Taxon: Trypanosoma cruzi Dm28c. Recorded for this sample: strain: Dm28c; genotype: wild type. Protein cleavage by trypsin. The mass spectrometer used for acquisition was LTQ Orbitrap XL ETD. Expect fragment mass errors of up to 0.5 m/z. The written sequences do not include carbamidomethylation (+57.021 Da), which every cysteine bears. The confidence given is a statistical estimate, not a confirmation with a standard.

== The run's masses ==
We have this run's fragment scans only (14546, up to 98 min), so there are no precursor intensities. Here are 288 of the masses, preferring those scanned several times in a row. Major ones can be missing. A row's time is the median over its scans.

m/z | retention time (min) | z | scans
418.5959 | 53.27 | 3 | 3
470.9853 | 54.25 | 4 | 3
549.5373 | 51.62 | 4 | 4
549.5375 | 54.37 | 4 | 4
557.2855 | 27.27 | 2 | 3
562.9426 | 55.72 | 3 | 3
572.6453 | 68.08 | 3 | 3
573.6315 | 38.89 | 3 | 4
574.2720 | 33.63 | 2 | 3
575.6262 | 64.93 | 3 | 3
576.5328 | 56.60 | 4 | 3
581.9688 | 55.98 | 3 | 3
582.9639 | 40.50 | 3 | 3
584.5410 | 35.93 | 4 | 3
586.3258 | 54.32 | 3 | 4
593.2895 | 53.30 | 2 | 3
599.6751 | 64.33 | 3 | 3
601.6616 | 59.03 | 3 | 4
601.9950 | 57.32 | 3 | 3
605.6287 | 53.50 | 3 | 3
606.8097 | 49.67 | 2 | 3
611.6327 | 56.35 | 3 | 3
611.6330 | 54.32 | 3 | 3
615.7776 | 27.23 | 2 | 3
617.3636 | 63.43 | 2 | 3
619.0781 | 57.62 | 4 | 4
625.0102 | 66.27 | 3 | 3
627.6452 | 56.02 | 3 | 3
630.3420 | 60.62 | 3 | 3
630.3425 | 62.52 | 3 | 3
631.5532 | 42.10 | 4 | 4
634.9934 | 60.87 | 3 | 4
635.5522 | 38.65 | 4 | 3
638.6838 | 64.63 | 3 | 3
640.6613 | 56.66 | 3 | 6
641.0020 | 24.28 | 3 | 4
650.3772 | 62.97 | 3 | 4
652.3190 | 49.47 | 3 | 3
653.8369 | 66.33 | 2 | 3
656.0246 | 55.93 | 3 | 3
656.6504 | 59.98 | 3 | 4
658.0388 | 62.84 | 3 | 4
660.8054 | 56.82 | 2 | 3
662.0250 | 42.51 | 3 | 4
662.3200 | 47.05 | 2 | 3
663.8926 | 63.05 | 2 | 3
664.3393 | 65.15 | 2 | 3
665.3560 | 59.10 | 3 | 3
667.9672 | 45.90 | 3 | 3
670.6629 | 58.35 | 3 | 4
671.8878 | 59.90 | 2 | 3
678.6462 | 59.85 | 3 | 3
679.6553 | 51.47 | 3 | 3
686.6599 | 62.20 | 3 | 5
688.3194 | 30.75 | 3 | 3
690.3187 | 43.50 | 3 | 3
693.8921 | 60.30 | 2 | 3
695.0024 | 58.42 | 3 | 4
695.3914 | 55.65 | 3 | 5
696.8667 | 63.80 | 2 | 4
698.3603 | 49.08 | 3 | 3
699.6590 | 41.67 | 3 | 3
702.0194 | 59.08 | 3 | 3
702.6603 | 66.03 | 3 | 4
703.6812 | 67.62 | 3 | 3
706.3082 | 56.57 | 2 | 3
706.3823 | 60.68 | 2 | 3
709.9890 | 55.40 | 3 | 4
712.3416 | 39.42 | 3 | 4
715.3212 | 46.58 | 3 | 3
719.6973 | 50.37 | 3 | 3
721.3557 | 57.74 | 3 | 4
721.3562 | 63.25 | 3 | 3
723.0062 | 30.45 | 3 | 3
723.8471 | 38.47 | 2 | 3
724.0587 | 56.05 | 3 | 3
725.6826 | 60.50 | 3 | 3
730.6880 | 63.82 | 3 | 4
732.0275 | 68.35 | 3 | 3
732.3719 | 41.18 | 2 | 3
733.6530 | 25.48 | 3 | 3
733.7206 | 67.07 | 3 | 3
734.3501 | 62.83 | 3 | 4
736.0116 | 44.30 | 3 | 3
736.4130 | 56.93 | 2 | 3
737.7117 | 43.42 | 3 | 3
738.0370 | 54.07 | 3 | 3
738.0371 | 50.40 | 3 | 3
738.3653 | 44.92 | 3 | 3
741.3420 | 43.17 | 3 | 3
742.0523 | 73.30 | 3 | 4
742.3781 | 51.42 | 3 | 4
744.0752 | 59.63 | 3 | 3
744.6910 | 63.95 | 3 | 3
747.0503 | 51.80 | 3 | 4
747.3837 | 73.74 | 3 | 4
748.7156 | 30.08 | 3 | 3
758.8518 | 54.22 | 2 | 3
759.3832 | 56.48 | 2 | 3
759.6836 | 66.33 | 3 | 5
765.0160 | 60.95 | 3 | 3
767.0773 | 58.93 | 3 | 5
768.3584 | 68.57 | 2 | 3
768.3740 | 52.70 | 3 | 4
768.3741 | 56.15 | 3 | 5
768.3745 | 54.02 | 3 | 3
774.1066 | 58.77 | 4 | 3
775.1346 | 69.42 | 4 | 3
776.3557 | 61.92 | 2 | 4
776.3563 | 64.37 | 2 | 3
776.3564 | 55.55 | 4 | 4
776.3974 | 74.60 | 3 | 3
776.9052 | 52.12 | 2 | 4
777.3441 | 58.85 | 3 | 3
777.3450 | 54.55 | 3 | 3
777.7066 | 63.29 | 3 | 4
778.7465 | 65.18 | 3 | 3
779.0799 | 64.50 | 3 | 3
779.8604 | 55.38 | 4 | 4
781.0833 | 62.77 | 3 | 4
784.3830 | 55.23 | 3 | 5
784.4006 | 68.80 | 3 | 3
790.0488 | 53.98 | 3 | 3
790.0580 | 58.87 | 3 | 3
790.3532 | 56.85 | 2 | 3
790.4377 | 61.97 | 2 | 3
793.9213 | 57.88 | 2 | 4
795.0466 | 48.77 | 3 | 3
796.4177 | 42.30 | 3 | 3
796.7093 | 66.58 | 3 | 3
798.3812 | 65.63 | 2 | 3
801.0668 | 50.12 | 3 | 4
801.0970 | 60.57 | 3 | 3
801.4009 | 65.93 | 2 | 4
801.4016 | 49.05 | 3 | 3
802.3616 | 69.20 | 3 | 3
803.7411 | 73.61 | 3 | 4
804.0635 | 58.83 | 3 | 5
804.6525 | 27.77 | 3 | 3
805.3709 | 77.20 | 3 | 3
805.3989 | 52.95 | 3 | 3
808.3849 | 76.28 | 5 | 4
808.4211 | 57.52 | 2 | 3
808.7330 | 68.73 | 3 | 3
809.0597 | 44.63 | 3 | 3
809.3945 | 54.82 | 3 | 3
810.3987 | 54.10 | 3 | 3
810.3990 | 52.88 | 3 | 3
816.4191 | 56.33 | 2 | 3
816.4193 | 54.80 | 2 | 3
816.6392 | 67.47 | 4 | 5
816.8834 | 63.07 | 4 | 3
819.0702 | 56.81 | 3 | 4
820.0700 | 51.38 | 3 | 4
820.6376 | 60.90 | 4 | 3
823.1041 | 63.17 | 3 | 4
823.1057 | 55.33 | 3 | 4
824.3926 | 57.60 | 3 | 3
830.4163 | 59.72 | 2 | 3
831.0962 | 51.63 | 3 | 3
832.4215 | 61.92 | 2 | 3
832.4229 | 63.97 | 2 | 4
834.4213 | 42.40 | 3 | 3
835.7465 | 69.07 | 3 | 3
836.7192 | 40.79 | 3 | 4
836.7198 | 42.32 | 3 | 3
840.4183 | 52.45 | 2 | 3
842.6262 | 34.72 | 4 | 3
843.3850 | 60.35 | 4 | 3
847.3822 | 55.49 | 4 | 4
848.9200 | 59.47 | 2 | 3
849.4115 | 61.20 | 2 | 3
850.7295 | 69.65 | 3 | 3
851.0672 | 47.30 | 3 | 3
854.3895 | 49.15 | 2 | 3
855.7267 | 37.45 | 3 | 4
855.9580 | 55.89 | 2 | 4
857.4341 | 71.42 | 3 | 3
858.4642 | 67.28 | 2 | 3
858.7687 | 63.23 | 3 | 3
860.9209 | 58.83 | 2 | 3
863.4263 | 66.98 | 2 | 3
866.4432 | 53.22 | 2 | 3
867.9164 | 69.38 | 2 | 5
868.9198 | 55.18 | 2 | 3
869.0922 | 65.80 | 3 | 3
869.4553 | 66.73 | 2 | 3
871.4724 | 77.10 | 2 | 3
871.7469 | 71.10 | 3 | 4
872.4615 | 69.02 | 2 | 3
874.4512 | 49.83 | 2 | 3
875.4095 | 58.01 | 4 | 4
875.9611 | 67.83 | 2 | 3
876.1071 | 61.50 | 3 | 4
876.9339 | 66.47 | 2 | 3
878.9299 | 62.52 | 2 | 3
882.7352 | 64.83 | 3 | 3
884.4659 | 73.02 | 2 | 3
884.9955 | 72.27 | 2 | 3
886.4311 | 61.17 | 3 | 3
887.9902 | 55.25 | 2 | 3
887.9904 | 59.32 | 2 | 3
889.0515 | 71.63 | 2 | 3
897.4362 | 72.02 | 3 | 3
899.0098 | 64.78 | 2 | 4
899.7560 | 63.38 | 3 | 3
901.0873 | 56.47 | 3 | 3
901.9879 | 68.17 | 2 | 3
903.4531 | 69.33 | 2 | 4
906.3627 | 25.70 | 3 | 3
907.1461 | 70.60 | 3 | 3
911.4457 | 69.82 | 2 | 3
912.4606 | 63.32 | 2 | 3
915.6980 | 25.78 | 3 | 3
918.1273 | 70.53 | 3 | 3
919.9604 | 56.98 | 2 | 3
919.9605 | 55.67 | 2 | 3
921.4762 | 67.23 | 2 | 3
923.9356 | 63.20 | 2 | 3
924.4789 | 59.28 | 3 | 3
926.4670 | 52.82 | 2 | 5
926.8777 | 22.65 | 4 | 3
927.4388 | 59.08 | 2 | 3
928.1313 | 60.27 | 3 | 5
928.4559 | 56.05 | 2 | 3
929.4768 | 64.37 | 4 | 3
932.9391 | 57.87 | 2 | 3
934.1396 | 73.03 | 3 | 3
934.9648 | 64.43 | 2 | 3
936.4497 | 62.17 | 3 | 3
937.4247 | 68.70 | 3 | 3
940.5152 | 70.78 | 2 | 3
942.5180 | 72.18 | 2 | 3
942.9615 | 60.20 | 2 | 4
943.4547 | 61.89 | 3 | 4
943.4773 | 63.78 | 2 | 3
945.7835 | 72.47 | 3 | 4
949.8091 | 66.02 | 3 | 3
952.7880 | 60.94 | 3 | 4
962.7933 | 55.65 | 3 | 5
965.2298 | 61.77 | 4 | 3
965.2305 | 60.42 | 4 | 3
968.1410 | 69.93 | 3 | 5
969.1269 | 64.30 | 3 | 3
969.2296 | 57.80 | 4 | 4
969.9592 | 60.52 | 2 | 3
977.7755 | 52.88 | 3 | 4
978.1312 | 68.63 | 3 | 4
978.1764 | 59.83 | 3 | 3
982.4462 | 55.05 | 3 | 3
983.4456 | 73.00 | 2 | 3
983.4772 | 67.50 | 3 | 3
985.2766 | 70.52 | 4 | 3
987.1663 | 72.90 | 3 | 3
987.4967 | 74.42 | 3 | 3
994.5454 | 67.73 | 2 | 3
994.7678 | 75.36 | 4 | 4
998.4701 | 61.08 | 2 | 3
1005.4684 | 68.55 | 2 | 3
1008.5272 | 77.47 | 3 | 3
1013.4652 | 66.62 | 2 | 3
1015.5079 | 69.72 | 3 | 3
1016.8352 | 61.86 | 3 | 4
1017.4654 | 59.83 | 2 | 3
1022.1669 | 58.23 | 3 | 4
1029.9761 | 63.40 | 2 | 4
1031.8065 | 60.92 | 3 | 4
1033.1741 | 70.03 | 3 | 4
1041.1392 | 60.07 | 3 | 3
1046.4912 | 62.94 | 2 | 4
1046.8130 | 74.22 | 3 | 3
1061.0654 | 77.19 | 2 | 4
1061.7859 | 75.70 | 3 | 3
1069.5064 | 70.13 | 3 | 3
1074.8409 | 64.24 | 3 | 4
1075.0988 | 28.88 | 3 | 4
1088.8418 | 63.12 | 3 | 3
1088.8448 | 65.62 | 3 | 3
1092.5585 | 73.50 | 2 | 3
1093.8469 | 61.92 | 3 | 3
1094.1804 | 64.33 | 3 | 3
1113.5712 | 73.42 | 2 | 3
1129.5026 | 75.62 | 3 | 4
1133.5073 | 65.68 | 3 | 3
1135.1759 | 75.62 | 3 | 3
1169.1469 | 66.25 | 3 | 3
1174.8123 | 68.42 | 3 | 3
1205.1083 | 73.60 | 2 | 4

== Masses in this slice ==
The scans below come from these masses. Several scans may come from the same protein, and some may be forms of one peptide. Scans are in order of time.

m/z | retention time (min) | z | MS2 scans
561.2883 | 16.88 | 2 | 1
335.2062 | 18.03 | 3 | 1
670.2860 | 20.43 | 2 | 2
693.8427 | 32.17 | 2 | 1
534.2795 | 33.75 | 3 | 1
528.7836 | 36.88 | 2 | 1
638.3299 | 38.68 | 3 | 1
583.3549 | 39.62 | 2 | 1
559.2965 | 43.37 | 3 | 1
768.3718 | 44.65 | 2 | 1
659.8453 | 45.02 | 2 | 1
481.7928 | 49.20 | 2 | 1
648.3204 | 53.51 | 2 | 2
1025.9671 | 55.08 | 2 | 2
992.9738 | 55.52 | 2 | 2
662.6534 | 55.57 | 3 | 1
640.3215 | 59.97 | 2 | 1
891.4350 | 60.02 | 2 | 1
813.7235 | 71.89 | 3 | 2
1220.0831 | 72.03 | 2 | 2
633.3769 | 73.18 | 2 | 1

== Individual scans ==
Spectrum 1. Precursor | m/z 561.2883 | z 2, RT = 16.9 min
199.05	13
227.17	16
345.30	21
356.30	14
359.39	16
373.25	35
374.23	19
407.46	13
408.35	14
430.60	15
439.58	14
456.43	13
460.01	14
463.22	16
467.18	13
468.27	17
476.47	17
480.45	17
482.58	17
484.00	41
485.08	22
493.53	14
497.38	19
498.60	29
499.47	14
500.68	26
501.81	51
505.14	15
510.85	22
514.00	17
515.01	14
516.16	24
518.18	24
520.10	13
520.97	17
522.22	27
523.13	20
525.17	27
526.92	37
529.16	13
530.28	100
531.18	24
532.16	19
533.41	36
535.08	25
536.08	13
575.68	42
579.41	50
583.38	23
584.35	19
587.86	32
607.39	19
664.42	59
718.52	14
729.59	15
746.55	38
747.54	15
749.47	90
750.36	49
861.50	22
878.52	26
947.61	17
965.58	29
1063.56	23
Ions assigned: 456.43 = y4 | 664.42 = y6 | 529.16 = b6 | 359.39 = y3 or b4 | 947.61 = y9 or b10
Peptide candidates:
#1 SSSPVAHPPSR - 0.80
Protein: Uncharacterized protein (C3747_120g127, A0A2V2WCK3), if the peptide is right

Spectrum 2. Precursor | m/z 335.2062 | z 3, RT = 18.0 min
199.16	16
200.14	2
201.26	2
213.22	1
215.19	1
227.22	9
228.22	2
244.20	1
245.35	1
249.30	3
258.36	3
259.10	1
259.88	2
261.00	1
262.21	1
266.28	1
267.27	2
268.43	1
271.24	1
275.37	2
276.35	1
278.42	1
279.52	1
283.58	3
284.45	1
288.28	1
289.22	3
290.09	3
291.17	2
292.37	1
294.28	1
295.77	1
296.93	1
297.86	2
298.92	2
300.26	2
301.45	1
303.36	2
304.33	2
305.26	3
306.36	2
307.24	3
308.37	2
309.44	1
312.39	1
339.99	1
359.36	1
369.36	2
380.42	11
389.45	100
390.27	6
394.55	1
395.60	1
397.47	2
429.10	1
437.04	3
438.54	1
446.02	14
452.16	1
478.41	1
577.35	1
Ions assigned: 289.22 = y5^2+ | 389.45 = y7^2+ | 446.02 = y8^2+ | 227.22 = b2 | 380.42 = y7-H2O^2+ | 199.16 = a2
Peptide candidates:
#1 LIVTVHHGK - 0.98
Protein: C2 domain-containing protein (TCDM_06709, V5BG00)

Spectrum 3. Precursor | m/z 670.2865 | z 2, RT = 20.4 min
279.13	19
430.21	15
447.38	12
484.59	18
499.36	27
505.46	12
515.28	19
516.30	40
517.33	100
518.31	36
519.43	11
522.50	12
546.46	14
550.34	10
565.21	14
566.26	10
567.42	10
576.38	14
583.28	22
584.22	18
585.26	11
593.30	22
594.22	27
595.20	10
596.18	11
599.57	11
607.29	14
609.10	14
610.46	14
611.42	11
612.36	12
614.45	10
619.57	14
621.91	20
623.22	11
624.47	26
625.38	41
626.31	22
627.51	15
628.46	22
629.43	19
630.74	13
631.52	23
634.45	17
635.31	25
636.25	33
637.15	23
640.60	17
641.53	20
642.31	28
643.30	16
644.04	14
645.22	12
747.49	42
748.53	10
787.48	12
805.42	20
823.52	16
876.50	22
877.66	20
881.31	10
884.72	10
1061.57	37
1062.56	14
Ions assigned: 517.33 = y5 | 747.49 = y7 | 876.50 = y8 | 1061.57 = y10 | 279.13 = b2 | 593.30 = b5 | 499.36 = y5-H2O | 805.42 = b7-H2O | 565.21 = a5 | 518.31 = y5 isotope | 748.53 = y7 isotope | 1062.56 = y10 isotope
Peptide candidates:
#1 YDGQETEPTDGK - 0.90
Protein: C2 domain-containing protein (TCDM_06709, V5BG00)

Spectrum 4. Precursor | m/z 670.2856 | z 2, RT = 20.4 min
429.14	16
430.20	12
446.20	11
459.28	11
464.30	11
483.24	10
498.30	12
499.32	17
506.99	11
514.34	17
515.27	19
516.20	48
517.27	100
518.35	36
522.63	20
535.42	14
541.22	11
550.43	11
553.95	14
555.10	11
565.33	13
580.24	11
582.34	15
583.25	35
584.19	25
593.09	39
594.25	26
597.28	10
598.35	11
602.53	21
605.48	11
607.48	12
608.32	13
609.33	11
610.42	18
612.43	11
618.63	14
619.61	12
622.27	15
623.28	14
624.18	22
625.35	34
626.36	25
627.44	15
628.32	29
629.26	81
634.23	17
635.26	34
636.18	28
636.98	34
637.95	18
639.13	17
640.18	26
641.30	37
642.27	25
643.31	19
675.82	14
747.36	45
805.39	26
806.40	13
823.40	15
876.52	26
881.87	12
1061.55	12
Same precursor as scan 3 and at about the same time. The peaks in common include that scan's b5, y5, y7, y8 and y10.
Ions assigned: 517.27 = y5 | 747.36 = y7 | 876.52 = y8 | 1061.55 = y10 | 464.30 = b4 | 593.09 = b5 | 823.40 = b7 | 446.20 = b4-H2O | 805.39 = b7-H2O | 565.33 = a5 | 518.35 = y5 isotope | 806.40 = b7-H2O isotope
Peptide candidates:
#1 YDGQETEPTDGK - 0.90
Protein: C2 domain-containing protein (TCDM_06709, V5BG00)

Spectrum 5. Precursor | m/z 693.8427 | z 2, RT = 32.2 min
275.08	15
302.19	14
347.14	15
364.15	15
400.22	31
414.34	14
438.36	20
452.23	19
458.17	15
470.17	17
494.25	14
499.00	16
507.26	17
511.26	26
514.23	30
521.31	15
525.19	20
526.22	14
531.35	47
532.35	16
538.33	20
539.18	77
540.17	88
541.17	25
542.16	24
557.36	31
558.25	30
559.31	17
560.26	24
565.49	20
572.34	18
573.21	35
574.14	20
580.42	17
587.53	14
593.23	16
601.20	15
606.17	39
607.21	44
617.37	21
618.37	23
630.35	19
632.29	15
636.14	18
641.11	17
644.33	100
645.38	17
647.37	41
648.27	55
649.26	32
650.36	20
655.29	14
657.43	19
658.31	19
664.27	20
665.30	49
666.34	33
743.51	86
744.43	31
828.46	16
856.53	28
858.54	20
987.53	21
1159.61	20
Ions assigned: 531.35 = y4 | 743.51 = y6 | 858.54 = y7 | 987.53 = y8 | 1159.61 = y10 | 580.42 = y10^2+ | 400.22 = b4 | 856.53 = b8 | 511.26 = b5-H2O | 828.46 = a8 | 644.33 = b6 or y5 | 532.35 = y4 isotope | 744.43 = y6 isotope
Peptide candidates:
#1 ARGDEDVLPVCR - 0.99
Protein: C2 domain-containing protein (TCDM_06709, V5BG00)

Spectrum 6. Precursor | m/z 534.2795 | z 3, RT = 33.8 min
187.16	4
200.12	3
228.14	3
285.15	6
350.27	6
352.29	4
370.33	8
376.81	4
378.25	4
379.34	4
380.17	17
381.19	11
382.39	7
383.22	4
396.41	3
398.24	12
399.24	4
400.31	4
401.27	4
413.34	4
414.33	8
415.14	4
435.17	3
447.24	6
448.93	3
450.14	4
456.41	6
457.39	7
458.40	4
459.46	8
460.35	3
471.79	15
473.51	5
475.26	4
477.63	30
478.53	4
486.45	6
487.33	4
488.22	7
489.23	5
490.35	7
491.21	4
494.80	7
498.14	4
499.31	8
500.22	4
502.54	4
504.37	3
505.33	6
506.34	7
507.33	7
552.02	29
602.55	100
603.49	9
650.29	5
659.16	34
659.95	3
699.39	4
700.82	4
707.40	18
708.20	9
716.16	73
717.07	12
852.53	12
Ions assigned: 699.39 = y6 | 494.80 = y8^2+ | 552.02 = y9^2+ | 602.55 = y10^2+ | 659.16 = y11^2+ | 716.16 = y12^2+ | 477.63 = y12^3+ | 285.15 = b3 | 398.24 = b4 | 499.31 = b5 | 380.17 = b4-H2O | 399.24 = b4 isotope | 500.22 = b5 isotope
Peptide candidates:
#1 GLNLTNCEGRPLTR - 0.99
Protein: C2 domain-containing protein (TCDM_06709, V5BG00)

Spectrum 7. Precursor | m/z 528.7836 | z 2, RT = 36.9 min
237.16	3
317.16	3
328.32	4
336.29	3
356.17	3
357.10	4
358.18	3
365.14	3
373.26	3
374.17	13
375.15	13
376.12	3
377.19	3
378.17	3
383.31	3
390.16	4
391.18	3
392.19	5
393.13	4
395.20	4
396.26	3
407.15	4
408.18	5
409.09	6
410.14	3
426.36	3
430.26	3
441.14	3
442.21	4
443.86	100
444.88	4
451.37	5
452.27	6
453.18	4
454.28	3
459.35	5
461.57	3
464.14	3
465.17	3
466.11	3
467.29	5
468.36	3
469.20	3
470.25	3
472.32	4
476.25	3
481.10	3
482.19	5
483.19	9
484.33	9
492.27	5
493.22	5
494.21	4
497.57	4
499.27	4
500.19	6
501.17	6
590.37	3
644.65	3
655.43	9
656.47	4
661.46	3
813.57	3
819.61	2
Ions assigned: 430.26 = y4 | 590.37 = y5 | 443.86 = y9^2+ | 467.29 = b6 | 378.17 = b5-H2O
Peptide candidates:
#1 GLPGAACVVGR - 0.95
Protein: Succinate dehydrogenase flavoprotein subunit (TCDM_04262, V5BR79)

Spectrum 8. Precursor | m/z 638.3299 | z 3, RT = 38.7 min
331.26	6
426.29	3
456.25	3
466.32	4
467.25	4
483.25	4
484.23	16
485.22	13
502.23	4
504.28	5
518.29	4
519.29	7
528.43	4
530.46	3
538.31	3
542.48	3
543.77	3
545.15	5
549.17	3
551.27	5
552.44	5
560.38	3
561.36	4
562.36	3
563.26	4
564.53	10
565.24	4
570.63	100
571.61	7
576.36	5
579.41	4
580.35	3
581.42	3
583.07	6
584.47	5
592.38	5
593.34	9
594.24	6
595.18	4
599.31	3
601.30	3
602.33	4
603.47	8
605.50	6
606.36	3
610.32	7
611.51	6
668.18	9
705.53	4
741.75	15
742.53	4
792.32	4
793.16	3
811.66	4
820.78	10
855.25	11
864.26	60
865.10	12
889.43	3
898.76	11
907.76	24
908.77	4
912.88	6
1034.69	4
Ions assigned: 518.29 = y9^2+ | 741.75 = y13^2+ | 820.78 = y15^2+ | 864.26 = y16^2+ | 907.76 = y17^2+ | 331.26 = b4 | 668.18 = y12^2+ or b13^2+ | 855.25 = y16-H2O^2+ or y16-NH3^2+ | 898.76 = y17-H2O^2+ or y17-NH3^2+
Peptide candidates:
#1 VSSGTFAVEQDRGYAVVK - 0.99
Protein: C2 domain-containing protein (TCDM_06709, V5BG00)

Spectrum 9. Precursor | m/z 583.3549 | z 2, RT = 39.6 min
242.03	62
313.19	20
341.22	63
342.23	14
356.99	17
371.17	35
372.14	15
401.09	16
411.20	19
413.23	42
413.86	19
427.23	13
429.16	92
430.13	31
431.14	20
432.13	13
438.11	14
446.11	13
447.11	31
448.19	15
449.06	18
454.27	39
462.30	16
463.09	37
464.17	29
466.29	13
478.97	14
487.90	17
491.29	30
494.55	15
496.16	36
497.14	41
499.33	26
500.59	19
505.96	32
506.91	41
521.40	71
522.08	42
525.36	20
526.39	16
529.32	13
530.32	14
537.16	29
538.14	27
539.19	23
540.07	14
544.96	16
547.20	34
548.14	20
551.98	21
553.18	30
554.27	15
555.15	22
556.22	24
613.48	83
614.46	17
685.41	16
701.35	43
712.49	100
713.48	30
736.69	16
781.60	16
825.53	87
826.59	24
Ions assigned: -
Peptide candidates: no confident match

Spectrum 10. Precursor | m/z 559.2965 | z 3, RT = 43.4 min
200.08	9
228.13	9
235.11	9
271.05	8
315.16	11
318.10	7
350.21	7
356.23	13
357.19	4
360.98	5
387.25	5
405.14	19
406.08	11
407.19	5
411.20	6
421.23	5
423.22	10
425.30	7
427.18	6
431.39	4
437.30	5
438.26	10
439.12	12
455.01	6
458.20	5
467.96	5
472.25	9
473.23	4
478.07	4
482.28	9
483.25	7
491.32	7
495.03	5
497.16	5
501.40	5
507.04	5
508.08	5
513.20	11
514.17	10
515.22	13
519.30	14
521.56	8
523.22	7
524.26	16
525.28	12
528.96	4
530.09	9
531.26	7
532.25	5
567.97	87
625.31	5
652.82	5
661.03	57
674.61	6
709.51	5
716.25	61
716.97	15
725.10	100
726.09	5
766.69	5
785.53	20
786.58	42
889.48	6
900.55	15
Ions assigned: 387.25 = y3 | 785.53 = y7 | 900.55 = y8 | 519.30 = y9^2+ | 567.97 = y10^2+ | 661.03 = y12^2+ | 725.10 = y13^2+ | 228.13 = b2 | 356.23 = b3 | 427.18 = b4 | 482.28 = y4-H2O | 524.26 = b5-H2O | 200.08 = a2 | 357.19 = b3 isotope
Peptide candidates:
#1 NLQADPHDPTSILVR - 0.99
Protein: C2 domain-containing protein (TCDM_06709, V5BG00)

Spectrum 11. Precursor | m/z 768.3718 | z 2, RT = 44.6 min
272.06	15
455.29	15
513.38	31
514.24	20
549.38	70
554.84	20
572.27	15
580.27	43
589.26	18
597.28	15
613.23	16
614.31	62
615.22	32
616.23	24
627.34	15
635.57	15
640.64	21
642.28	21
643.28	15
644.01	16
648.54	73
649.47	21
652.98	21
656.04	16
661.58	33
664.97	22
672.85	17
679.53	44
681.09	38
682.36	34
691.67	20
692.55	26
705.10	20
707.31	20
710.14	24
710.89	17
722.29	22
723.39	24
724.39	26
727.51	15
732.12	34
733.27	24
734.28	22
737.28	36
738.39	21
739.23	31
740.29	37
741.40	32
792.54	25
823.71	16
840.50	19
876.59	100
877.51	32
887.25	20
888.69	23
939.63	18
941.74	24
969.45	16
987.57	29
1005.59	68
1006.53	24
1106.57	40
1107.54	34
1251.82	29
Ions assigned: 549.38 = y4 | 648.54 = y5 | 876.59 = y7 | 1005.59 = y8 | 1106.57 = y9 | 661.58 = y12^2+ | 987.57 = b10 | 513.38 = b6-H2O | 642.28 = b7-H2O | 969.45 = b10-H2O | 649.47 = y5 isotope | 877.51 = y7 isotope | 1006.53 = y8 isotope | 1107.54 = y9 isotope
Peptide candidates:
#1 VDGGTTELDVCTLR - 0.99
Protein: Succinate dehydrogenase flavoprotein subunit (TCDM_04262, V5BR79)

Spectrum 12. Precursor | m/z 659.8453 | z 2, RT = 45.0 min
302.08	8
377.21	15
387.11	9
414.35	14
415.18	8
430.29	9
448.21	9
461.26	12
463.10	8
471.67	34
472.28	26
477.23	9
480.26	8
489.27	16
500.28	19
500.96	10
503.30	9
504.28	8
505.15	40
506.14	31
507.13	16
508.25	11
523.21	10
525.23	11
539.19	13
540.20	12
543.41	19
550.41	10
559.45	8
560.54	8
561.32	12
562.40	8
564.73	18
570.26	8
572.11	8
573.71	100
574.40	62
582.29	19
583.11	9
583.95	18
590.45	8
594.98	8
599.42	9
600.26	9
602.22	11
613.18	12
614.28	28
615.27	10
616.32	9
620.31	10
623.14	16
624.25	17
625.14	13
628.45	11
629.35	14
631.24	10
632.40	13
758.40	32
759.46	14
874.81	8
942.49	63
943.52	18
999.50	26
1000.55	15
Ions assigned: 430.29 = y4 | 590.45 = y5 | 758.40 = y7 | 942.49 = y9 | 471.67 = y9^2+ | 999.50 = y10 | 500.28 = y10^2+ | 573.71 = y11^2+ | 377.21 = b4 | 561.32 = b6 | 302.08 = b3-H2O | 759.46 = y7 isotope | 943.52 = y9 isotope | 1000.55 = y10 isotope
Peptide candidates:
#1 ATFGPSPACVLAK - 0.99
Protein: Succinate dehydrogenase flavoprotein subunit (TCDM_04262, V5BR79)

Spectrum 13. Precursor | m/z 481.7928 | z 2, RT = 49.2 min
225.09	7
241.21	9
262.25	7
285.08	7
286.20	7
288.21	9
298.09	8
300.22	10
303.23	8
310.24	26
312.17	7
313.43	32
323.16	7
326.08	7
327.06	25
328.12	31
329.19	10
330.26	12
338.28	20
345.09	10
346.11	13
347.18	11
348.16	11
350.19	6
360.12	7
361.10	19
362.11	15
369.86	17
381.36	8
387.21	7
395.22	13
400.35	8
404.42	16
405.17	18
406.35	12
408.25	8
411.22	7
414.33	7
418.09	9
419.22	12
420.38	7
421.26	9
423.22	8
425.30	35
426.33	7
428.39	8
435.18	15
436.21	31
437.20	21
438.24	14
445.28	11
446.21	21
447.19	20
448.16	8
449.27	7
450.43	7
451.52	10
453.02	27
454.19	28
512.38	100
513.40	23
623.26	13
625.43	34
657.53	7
Ions assigned: 288.21 = y2 | 425.30 = y3 | 512.38 = y4 | 625.43 = y5 | 313.43 = y5^2+ | 225.09 = b2 | 338.28 = b3 | 408.25 = y3-NH3 | 657.53 = b6-H2O | 310.24 = a3 | 513.40 = y4 isotope
Peptide candidates:
#1 (pyro)-QIILSHLR - 0.99
Protein: Nuclear pore complex protein (TCDM_01616, V5BPA4)

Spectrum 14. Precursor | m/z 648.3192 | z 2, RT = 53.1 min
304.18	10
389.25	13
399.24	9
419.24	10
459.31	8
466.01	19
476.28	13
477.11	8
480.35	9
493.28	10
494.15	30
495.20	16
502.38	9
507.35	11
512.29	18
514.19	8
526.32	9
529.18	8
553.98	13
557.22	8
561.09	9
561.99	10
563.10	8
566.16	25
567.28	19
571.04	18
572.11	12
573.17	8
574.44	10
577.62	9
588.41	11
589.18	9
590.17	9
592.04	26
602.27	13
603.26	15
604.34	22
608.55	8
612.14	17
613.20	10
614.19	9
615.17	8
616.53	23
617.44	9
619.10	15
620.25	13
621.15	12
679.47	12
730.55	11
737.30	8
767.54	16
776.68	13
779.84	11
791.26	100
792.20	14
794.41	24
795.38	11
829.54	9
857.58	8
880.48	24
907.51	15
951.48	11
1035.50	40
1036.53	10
Ions assigned: 304.18 = y2 | 419.24 = y3 | 566.16 = y4 | 679.47 = y5 | 794.41 = y6 | 907.51 = y7 | 1035.50 = y8 | 592.04 = y9^2+ | 389.25 = b3 | 502.38 = b4 | 795.38 = y6 isotope | 1036.53 = y8 isotope
Peptide candidates:
#1 IM(ox)QLDIFDER - 0.99
Protein: C2 domain-containing protein (TCDM_06709, V5BG00)

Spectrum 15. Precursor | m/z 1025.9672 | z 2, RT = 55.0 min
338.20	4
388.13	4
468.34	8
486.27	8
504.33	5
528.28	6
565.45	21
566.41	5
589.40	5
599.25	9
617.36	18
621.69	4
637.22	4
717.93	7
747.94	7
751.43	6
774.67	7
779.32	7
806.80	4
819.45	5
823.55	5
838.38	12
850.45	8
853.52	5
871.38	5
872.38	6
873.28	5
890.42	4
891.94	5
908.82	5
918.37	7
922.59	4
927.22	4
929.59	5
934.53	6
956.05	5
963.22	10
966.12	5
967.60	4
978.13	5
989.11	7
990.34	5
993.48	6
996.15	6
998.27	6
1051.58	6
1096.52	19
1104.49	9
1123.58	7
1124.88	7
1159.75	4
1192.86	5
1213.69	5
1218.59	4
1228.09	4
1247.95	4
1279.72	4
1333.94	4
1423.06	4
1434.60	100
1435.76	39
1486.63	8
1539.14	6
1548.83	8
Ions assigned: 468.34 = y4 | 565.45 = y5 | 751.43 = y7 | 838.38 = y8 | 967.60 = y9 | 1096.52 = y10 | 1434.60 = y13 | 717.93 = y13^2+ | 504.33 = b5 | 617.36 = b6 | 1213.69 = b11 | 1486.63 = b14 | 486.27 = b5-H2O | 599.25 = b6-H2O | 589.40 = a6 | 566.41 = y5 isotope | 1435.76 = y13 isotope
Peptide candidates:
#1 ADMDALPLQEESGEPFSSK - 0.99
Protein: Putative amidohydrolase (C3747_366g13, A0A2V2V2T8)

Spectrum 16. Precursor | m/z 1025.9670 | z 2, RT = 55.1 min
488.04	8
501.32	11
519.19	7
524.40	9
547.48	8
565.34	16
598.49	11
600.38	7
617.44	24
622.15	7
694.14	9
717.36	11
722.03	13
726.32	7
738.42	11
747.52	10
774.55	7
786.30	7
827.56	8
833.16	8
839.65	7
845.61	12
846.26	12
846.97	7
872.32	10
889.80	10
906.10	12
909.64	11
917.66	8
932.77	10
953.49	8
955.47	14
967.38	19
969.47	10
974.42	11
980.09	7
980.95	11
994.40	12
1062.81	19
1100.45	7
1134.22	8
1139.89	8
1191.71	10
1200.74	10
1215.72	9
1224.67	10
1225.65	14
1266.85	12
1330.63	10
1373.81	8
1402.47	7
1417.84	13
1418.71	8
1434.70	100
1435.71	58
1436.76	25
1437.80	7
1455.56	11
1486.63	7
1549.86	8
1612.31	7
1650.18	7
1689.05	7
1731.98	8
The same precursor as scan 15 and at about the same time. Shared peaks include that scan's b6, b14, y5, y9 and y13.
Ions assigned: 565.34 = y5 | 694.14 = y6 | 967.38 = y9 | 1224.67 = y11 | 1434.70 = y13 | 774.55 = y14^2+ | 617.44 = b6 | 827.56 = b8 | 955.47 = b9 | 1486.63 = b14 | 1435.71 = y13 isotope
Peptide candidates:
#1 ADMDALPLQEESGEPFSSK - 0.90
Protein: Putative amidohydrolase (C3747_366g13, A0A2V2V2T8)

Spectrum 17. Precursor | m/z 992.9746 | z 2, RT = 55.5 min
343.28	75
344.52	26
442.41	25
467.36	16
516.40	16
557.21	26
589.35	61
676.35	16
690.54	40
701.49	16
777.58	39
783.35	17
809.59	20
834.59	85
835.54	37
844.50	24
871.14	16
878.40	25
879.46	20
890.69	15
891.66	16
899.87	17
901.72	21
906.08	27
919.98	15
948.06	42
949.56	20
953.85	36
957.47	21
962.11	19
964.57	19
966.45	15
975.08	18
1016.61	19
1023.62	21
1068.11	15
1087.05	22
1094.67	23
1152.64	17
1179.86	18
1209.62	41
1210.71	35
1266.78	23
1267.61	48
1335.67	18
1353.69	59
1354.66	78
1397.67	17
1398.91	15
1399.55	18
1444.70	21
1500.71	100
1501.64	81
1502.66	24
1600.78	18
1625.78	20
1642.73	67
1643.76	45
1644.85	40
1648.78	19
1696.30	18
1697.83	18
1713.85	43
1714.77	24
Ions assigned: 343.28 = y3 | 442.41 = y4 | 589.35 = y5 | 690.54 = y6 | 777.58 = y7 | 834.59 = y8 | 1094.67 = y10 | 1209.62 = y11 | 1266.78 = y12 | 1353.69 = y13 | 1500.71 = y14 | 957.47 = y18^2+ | 891.66 = b9 | 1642.73 = b16 | 1713.85 = b17 | 1335.67 = y13-H2O | 467.36 = b5-H2O | 701.49 = b7-H2O | 1625.78 = b16-NH3 | 835.54 = y8 isotope | 1210.71 = y11 isotope | 1501.64 = y14 isotope | 1643.76 = b16 isotope | 1714.77 = b17 isotope
Peptide candidates:
#1 AQVSVFSGDMEGSTFVAPR - 0.99
Protein: C2 domain-containing protein (TCDM_06709, V5BG00)

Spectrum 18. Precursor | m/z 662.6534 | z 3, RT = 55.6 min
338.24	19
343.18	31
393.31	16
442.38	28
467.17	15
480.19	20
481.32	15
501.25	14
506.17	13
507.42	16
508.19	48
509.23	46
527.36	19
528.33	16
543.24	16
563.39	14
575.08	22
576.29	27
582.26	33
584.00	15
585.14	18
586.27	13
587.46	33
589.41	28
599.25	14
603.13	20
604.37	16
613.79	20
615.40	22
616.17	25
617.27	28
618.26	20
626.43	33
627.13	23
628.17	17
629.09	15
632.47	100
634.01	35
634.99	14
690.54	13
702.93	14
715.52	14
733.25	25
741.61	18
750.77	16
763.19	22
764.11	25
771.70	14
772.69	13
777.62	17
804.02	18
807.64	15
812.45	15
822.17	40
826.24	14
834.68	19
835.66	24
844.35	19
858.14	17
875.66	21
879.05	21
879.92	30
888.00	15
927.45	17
Ions assigned: 343.18 = y3 | 442.38 = y4 | 589.41 = y5 | 690.54 = y6 | 777.62 = y7 | 834.68 = y8 | 634.01 = y12^2+ | 632.47 = b6 | 576.29 = b11^2+ | 822.17 = b16^2+
Peptide candidates:
#1 AQVSVFSGDMEGSTFVAPR as its M+1 isotope - 0.99
Protein: C2 domain-containing protein (TCDM_06709, V5BG00)

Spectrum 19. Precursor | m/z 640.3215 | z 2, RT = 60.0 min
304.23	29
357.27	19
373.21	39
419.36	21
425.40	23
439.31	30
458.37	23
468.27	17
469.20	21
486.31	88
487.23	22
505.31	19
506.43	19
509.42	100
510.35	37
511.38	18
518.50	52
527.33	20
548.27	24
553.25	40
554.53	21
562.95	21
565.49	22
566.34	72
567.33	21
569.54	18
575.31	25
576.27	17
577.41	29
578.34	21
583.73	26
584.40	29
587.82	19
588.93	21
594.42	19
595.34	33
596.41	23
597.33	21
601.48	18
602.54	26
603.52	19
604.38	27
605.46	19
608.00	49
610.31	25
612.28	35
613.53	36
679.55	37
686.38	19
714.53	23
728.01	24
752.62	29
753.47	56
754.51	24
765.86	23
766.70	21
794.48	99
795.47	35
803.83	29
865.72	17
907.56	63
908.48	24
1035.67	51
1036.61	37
Compared with scan 14, this peptide measures about 16.00 Da lighter. Recurring here: scan 14's y2, y3, y4, y5, y6, y7 and y8. Shifted by that mass: that scan's b3 to 373.21, b4 to 486.31.
Ions assigned: 304.23 = y2 | 419.36 = y3 | 566.34 = y4 | 679.55 = y5 | 794.48 = y6 | 907.56 = y7 | 1035.67 = y8 | 518.50 = y8^2+ | 373.21 = b3 | 486.31 = b4 | 601.48 = b5 | 714.53 = b6 | 468.27 = b4-H2O | 584.40 = b5-NH3 | 458.37 = a4 | 487.23 = b4 isotope | 567.33 = y4 isotope | 795.47 = y6 isotope | 908.48 = y7 isotope | 1036.61 = y8 isotope
Peptide candidates:
#1 IMQLDIFDER - 0.99
Protein: C2 domain-containing protein (TCDM_06709, V5BG00)

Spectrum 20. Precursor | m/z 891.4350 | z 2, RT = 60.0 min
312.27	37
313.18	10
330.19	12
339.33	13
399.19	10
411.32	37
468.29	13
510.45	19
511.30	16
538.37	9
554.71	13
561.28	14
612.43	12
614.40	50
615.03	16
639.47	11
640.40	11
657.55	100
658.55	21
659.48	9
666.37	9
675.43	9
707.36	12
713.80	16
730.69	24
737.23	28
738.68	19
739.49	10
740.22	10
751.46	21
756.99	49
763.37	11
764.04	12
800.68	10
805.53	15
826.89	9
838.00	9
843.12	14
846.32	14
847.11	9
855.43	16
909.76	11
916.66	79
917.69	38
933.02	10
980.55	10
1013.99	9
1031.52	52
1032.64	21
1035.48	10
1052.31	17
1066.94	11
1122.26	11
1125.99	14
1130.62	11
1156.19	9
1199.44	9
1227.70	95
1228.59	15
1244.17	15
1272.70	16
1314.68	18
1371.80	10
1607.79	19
Ions assigned: 312.27 = y2 | 411.32 = y3 | 510.45 = y4 | 657.55 = y5 | 916.66 = y7 | 1031.52 = y8 | 1130.62 = y9 | 1227.70 = y10 | 614.40 = y10^2+ | 1314.68 = y11 | 339.33 = b3 | 468.29 = b4 | 751.46 = b7 | 1272.70 = b11 | 1371.80 = b12 | 1607.79 = b14 | 639.47 = y5-H2O | 640.40 = y5-NH3 | 538.37 = b5-NH3 | 658.55 = y5 isotope | 917.69 = y7 isotope | 1032.64 = y8 isotope | 1228.59 = y10 isotope
Peptide candidates:
#1 (pyro)-QNLESPVDCVFVVHR - 0.99
Protein: C2 domain-containing protein (TCDM_06709, V5BG00)

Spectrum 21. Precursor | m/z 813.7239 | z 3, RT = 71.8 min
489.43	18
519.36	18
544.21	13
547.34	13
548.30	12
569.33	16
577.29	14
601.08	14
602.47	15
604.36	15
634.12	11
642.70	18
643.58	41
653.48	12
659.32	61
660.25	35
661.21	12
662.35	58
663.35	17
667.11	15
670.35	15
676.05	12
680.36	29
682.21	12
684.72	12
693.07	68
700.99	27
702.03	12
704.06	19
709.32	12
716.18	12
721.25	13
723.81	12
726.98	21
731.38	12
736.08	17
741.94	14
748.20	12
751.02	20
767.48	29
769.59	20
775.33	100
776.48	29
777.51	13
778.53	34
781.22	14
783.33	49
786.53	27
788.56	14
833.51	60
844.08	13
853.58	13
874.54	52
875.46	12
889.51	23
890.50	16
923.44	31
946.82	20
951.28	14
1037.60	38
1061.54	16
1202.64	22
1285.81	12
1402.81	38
Ions assigned: 547.34 = y4 | 662.35 = y5 | 775.33 = y6 | 874.54 = y7 | 1037.60 = y8 | 519.36 = y8^2+ | 676.05 = y11^2+ | 489.43 = b4 | 604.36 = b5 | 1202.64 = b11 | 1402.81 = b13 | 783.33 = b14^2+ | 889.51 = b16^2+ | 643.58 = b12-H2O^2+ | 693.07 = b13-H2O^2+ | 663.35 = y5 isotope | 875.46 = y7 isotope
Peptide candidates:
#1 FIDLDGDPSEITVYVIDEDQR - 0.99
Protein: C2 domain-containing protein (TCDM_06709, V5BG00)

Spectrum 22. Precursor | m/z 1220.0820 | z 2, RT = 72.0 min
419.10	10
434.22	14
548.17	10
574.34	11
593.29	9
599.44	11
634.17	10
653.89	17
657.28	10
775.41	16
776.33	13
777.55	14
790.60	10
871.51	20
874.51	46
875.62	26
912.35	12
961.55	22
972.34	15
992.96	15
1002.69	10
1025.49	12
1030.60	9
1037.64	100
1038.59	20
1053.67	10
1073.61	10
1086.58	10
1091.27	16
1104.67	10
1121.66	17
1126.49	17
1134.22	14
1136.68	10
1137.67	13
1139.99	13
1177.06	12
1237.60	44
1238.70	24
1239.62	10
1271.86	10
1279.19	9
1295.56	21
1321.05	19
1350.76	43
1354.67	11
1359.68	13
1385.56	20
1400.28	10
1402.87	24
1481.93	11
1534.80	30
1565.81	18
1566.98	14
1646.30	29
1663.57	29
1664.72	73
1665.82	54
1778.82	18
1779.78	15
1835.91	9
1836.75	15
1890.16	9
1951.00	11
Same neutral mass as scan 21, in a different charge state and at about the same time. The peaks in common include scan 21's b13, y6, y7 and y8.
Ions assigned: 775.41 = y6 | 874.51 = y7 | 1037.64 = y8 | 1136.68 = y9 | 1237.60 = y10 | 1350.76 = y11 | 1778.82 = y15 | 1835.91 = y16 | 1951.00 = y17 | 1402.87 = b13 | 1565.81 = b14 | 1664.72 = b15 | 875.62 = y7 isotope | 1038.59 = y8 isotope | 1238.70 = y10 isotope | 1665.82 = b15 isotope | 1779.78 = y15 isotope
Peptide candidates:
#1 FIDLDGDPSEITVYVIDEDQR - 0.99
Protein: C2 domain-containing protein (TCDM_06709, V5BG00)

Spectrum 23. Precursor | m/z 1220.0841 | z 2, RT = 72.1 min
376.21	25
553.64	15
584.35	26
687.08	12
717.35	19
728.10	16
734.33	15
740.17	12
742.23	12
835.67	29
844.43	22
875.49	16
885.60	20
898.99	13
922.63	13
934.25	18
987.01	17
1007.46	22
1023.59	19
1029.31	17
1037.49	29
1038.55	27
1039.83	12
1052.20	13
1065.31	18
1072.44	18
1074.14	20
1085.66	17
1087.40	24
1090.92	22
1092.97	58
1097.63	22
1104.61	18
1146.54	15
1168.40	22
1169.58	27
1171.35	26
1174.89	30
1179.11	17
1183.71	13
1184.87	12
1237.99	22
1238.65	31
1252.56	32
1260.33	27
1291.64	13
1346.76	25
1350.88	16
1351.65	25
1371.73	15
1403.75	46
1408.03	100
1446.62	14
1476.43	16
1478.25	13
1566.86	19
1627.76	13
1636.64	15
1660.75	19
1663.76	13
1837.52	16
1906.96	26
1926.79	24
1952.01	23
Ions assigned: 1037.49 = y8 | 1350.88 = y11 | 1566.86 = y13 | 1663.76 = y14 | 1146.54 = y20^2+ | 376.21 = b3
Peptide candidates:
#1 FIDLDGDPSEITVYVIDEDQR - 0.90
Protein: C2 domain-containing protein (TCDM_06709, V5BG00)

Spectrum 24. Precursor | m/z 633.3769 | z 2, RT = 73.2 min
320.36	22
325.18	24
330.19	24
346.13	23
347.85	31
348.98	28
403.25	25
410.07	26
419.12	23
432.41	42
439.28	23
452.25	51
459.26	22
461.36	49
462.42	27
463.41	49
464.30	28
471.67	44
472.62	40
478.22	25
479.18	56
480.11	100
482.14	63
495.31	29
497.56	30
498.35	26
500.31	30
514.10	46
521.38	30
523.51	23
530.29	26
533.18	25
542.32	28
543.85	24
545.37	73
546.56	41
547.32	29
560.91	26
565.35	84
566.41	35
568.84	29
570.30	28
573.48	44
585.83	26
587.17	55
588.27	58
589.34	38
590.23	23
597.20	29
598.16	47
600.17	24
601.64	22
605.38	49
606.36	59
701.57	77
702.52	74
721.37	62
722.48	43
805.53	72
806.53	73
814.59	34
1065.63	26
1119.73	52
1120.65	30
Ions assigned: 432.41 = y4 | 545.37 = y5 | 701.57 = y7 | 814.59 = y8 | 521.38 = y10^2+ | 452.25 = b4 | 565.35 = b5 | 721.37 = b7 | 1119.73 = b11 | 566.41 = b5 isotope | 1120.65 = b11 isotope
Peptide candidates:
#1 (pyro)-QLVQLGVLEGVK - 0.99
Protein: Putative amidohydrolase (C3747_366g13, A0A2V2V2T8)

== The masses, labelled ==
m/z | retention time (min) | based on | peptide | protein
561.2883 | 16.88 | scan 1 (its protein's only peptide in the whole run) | SSSPVAHPPSR (uncertain) | Uncharacterized protein (A0A2V2WCK3), if the peptide is right (rests on one peptide)
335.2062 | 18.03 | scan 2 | LIVTVHHGK | C2 domain-containing protein (V5BG00)
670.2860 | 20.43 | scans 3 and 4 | YDGQETEPTDGK | C2 domain-containing protein (V5BG00)
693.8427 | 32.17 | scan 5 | ARGDEDVLPVCR | C2 domain-containing protein (V5BG00)
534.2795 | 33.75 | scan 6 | GLNLTNCEGRPLTR | C2 domain-containing protein (V5BG00)
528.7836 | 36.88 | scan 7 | GLPGAACVVGR | Succinate dehydrogenase flavoprotein subunit (V5BR79)
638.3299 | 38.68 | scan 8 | VSSGTFAVEQDRGYAVVK | C2 domain-containing protein (V5BG00)
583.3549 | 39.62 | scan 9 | unlabelled | -
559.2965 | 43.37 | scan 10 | NLQADPHDPTSILVR | C2 domain-containing protein (V5BG00)
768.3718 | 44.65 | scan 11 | VDGGTTELDVCTLR | Succinate dehydrogenase flavoprotein subunit (V5BR79)
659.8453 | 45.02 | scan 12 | ATFGPSPACVLAK | Succinate dehydrogenase flavoprotein subunit (V5BR79)
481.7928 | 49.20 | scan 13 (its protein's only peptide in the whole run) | (pyro)-QIILSHLR | Nuclear pore complex protein (V5BPA4) (rests on one peptide)
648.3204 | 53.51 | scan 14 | IM(ox)QLDIFDER | C2 domain-containing protein (V5BG00)
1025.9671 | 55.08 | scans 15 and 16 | ADMDALPLQEESGEPFSSK | Putative amidohydrolase (A0A2V2V2T8)
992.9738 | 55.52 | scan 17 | AQVSVFSGDMEGSTFVAPR | C2 domain-containing protein (V5BG00)
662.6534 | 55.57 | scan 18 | AQVSVFSGDMEGSTFVAPR as its M+1 isotope | C2 domain-containing protein (V5BG00)
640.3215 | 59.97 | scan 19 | IMQLDIFDER | C2 domain-containing protein (V5BG00)
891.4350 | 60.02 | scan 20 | (pyro)-QNLESPVDCVFVVHR | C2 domain-containing protein (V5BG00)
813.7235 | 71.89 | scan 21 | FIDLDGDPSEITVYVIDEDQR | C2 domain-containing protein (V5BG00)
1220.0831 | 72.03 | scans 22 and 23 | FIDLDGDPSEITVYVIDEDQR | C2 domain-containing protein (V5BG00)
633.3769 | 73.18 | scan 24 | (pyro)-QLVQLGVLEGVK | Putative amidohydrolase (A0A2V2V2T8)

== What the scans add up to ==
- Scans 2, 3, 4, 5, 6, 8, 10, 14, 17, 18, 19, 20, 21, 22 and 23: 10 peptides of C2 domain-containing protein (TCDM_06709, V5BG00). These scans cover residues 69-78, 130-153, 220-231, 258-284, 462-494 and 513-551 of its 935 residues.
- Scans 7, 11 and 12: 3 peptides of Succinate dehydrogenase flavoprotein subunit (TCDM_04262, V5BR79). These scans cover residues 57-67, 121-134 and 357-369 of its 486 residues.
- Scans 15, 16 and 24: 2 peptides of Putative amidohydrolase (C3747_366g13, A0A2V2V2T8). These scans cover residues 78-96 and 148-159 of its 401 residues.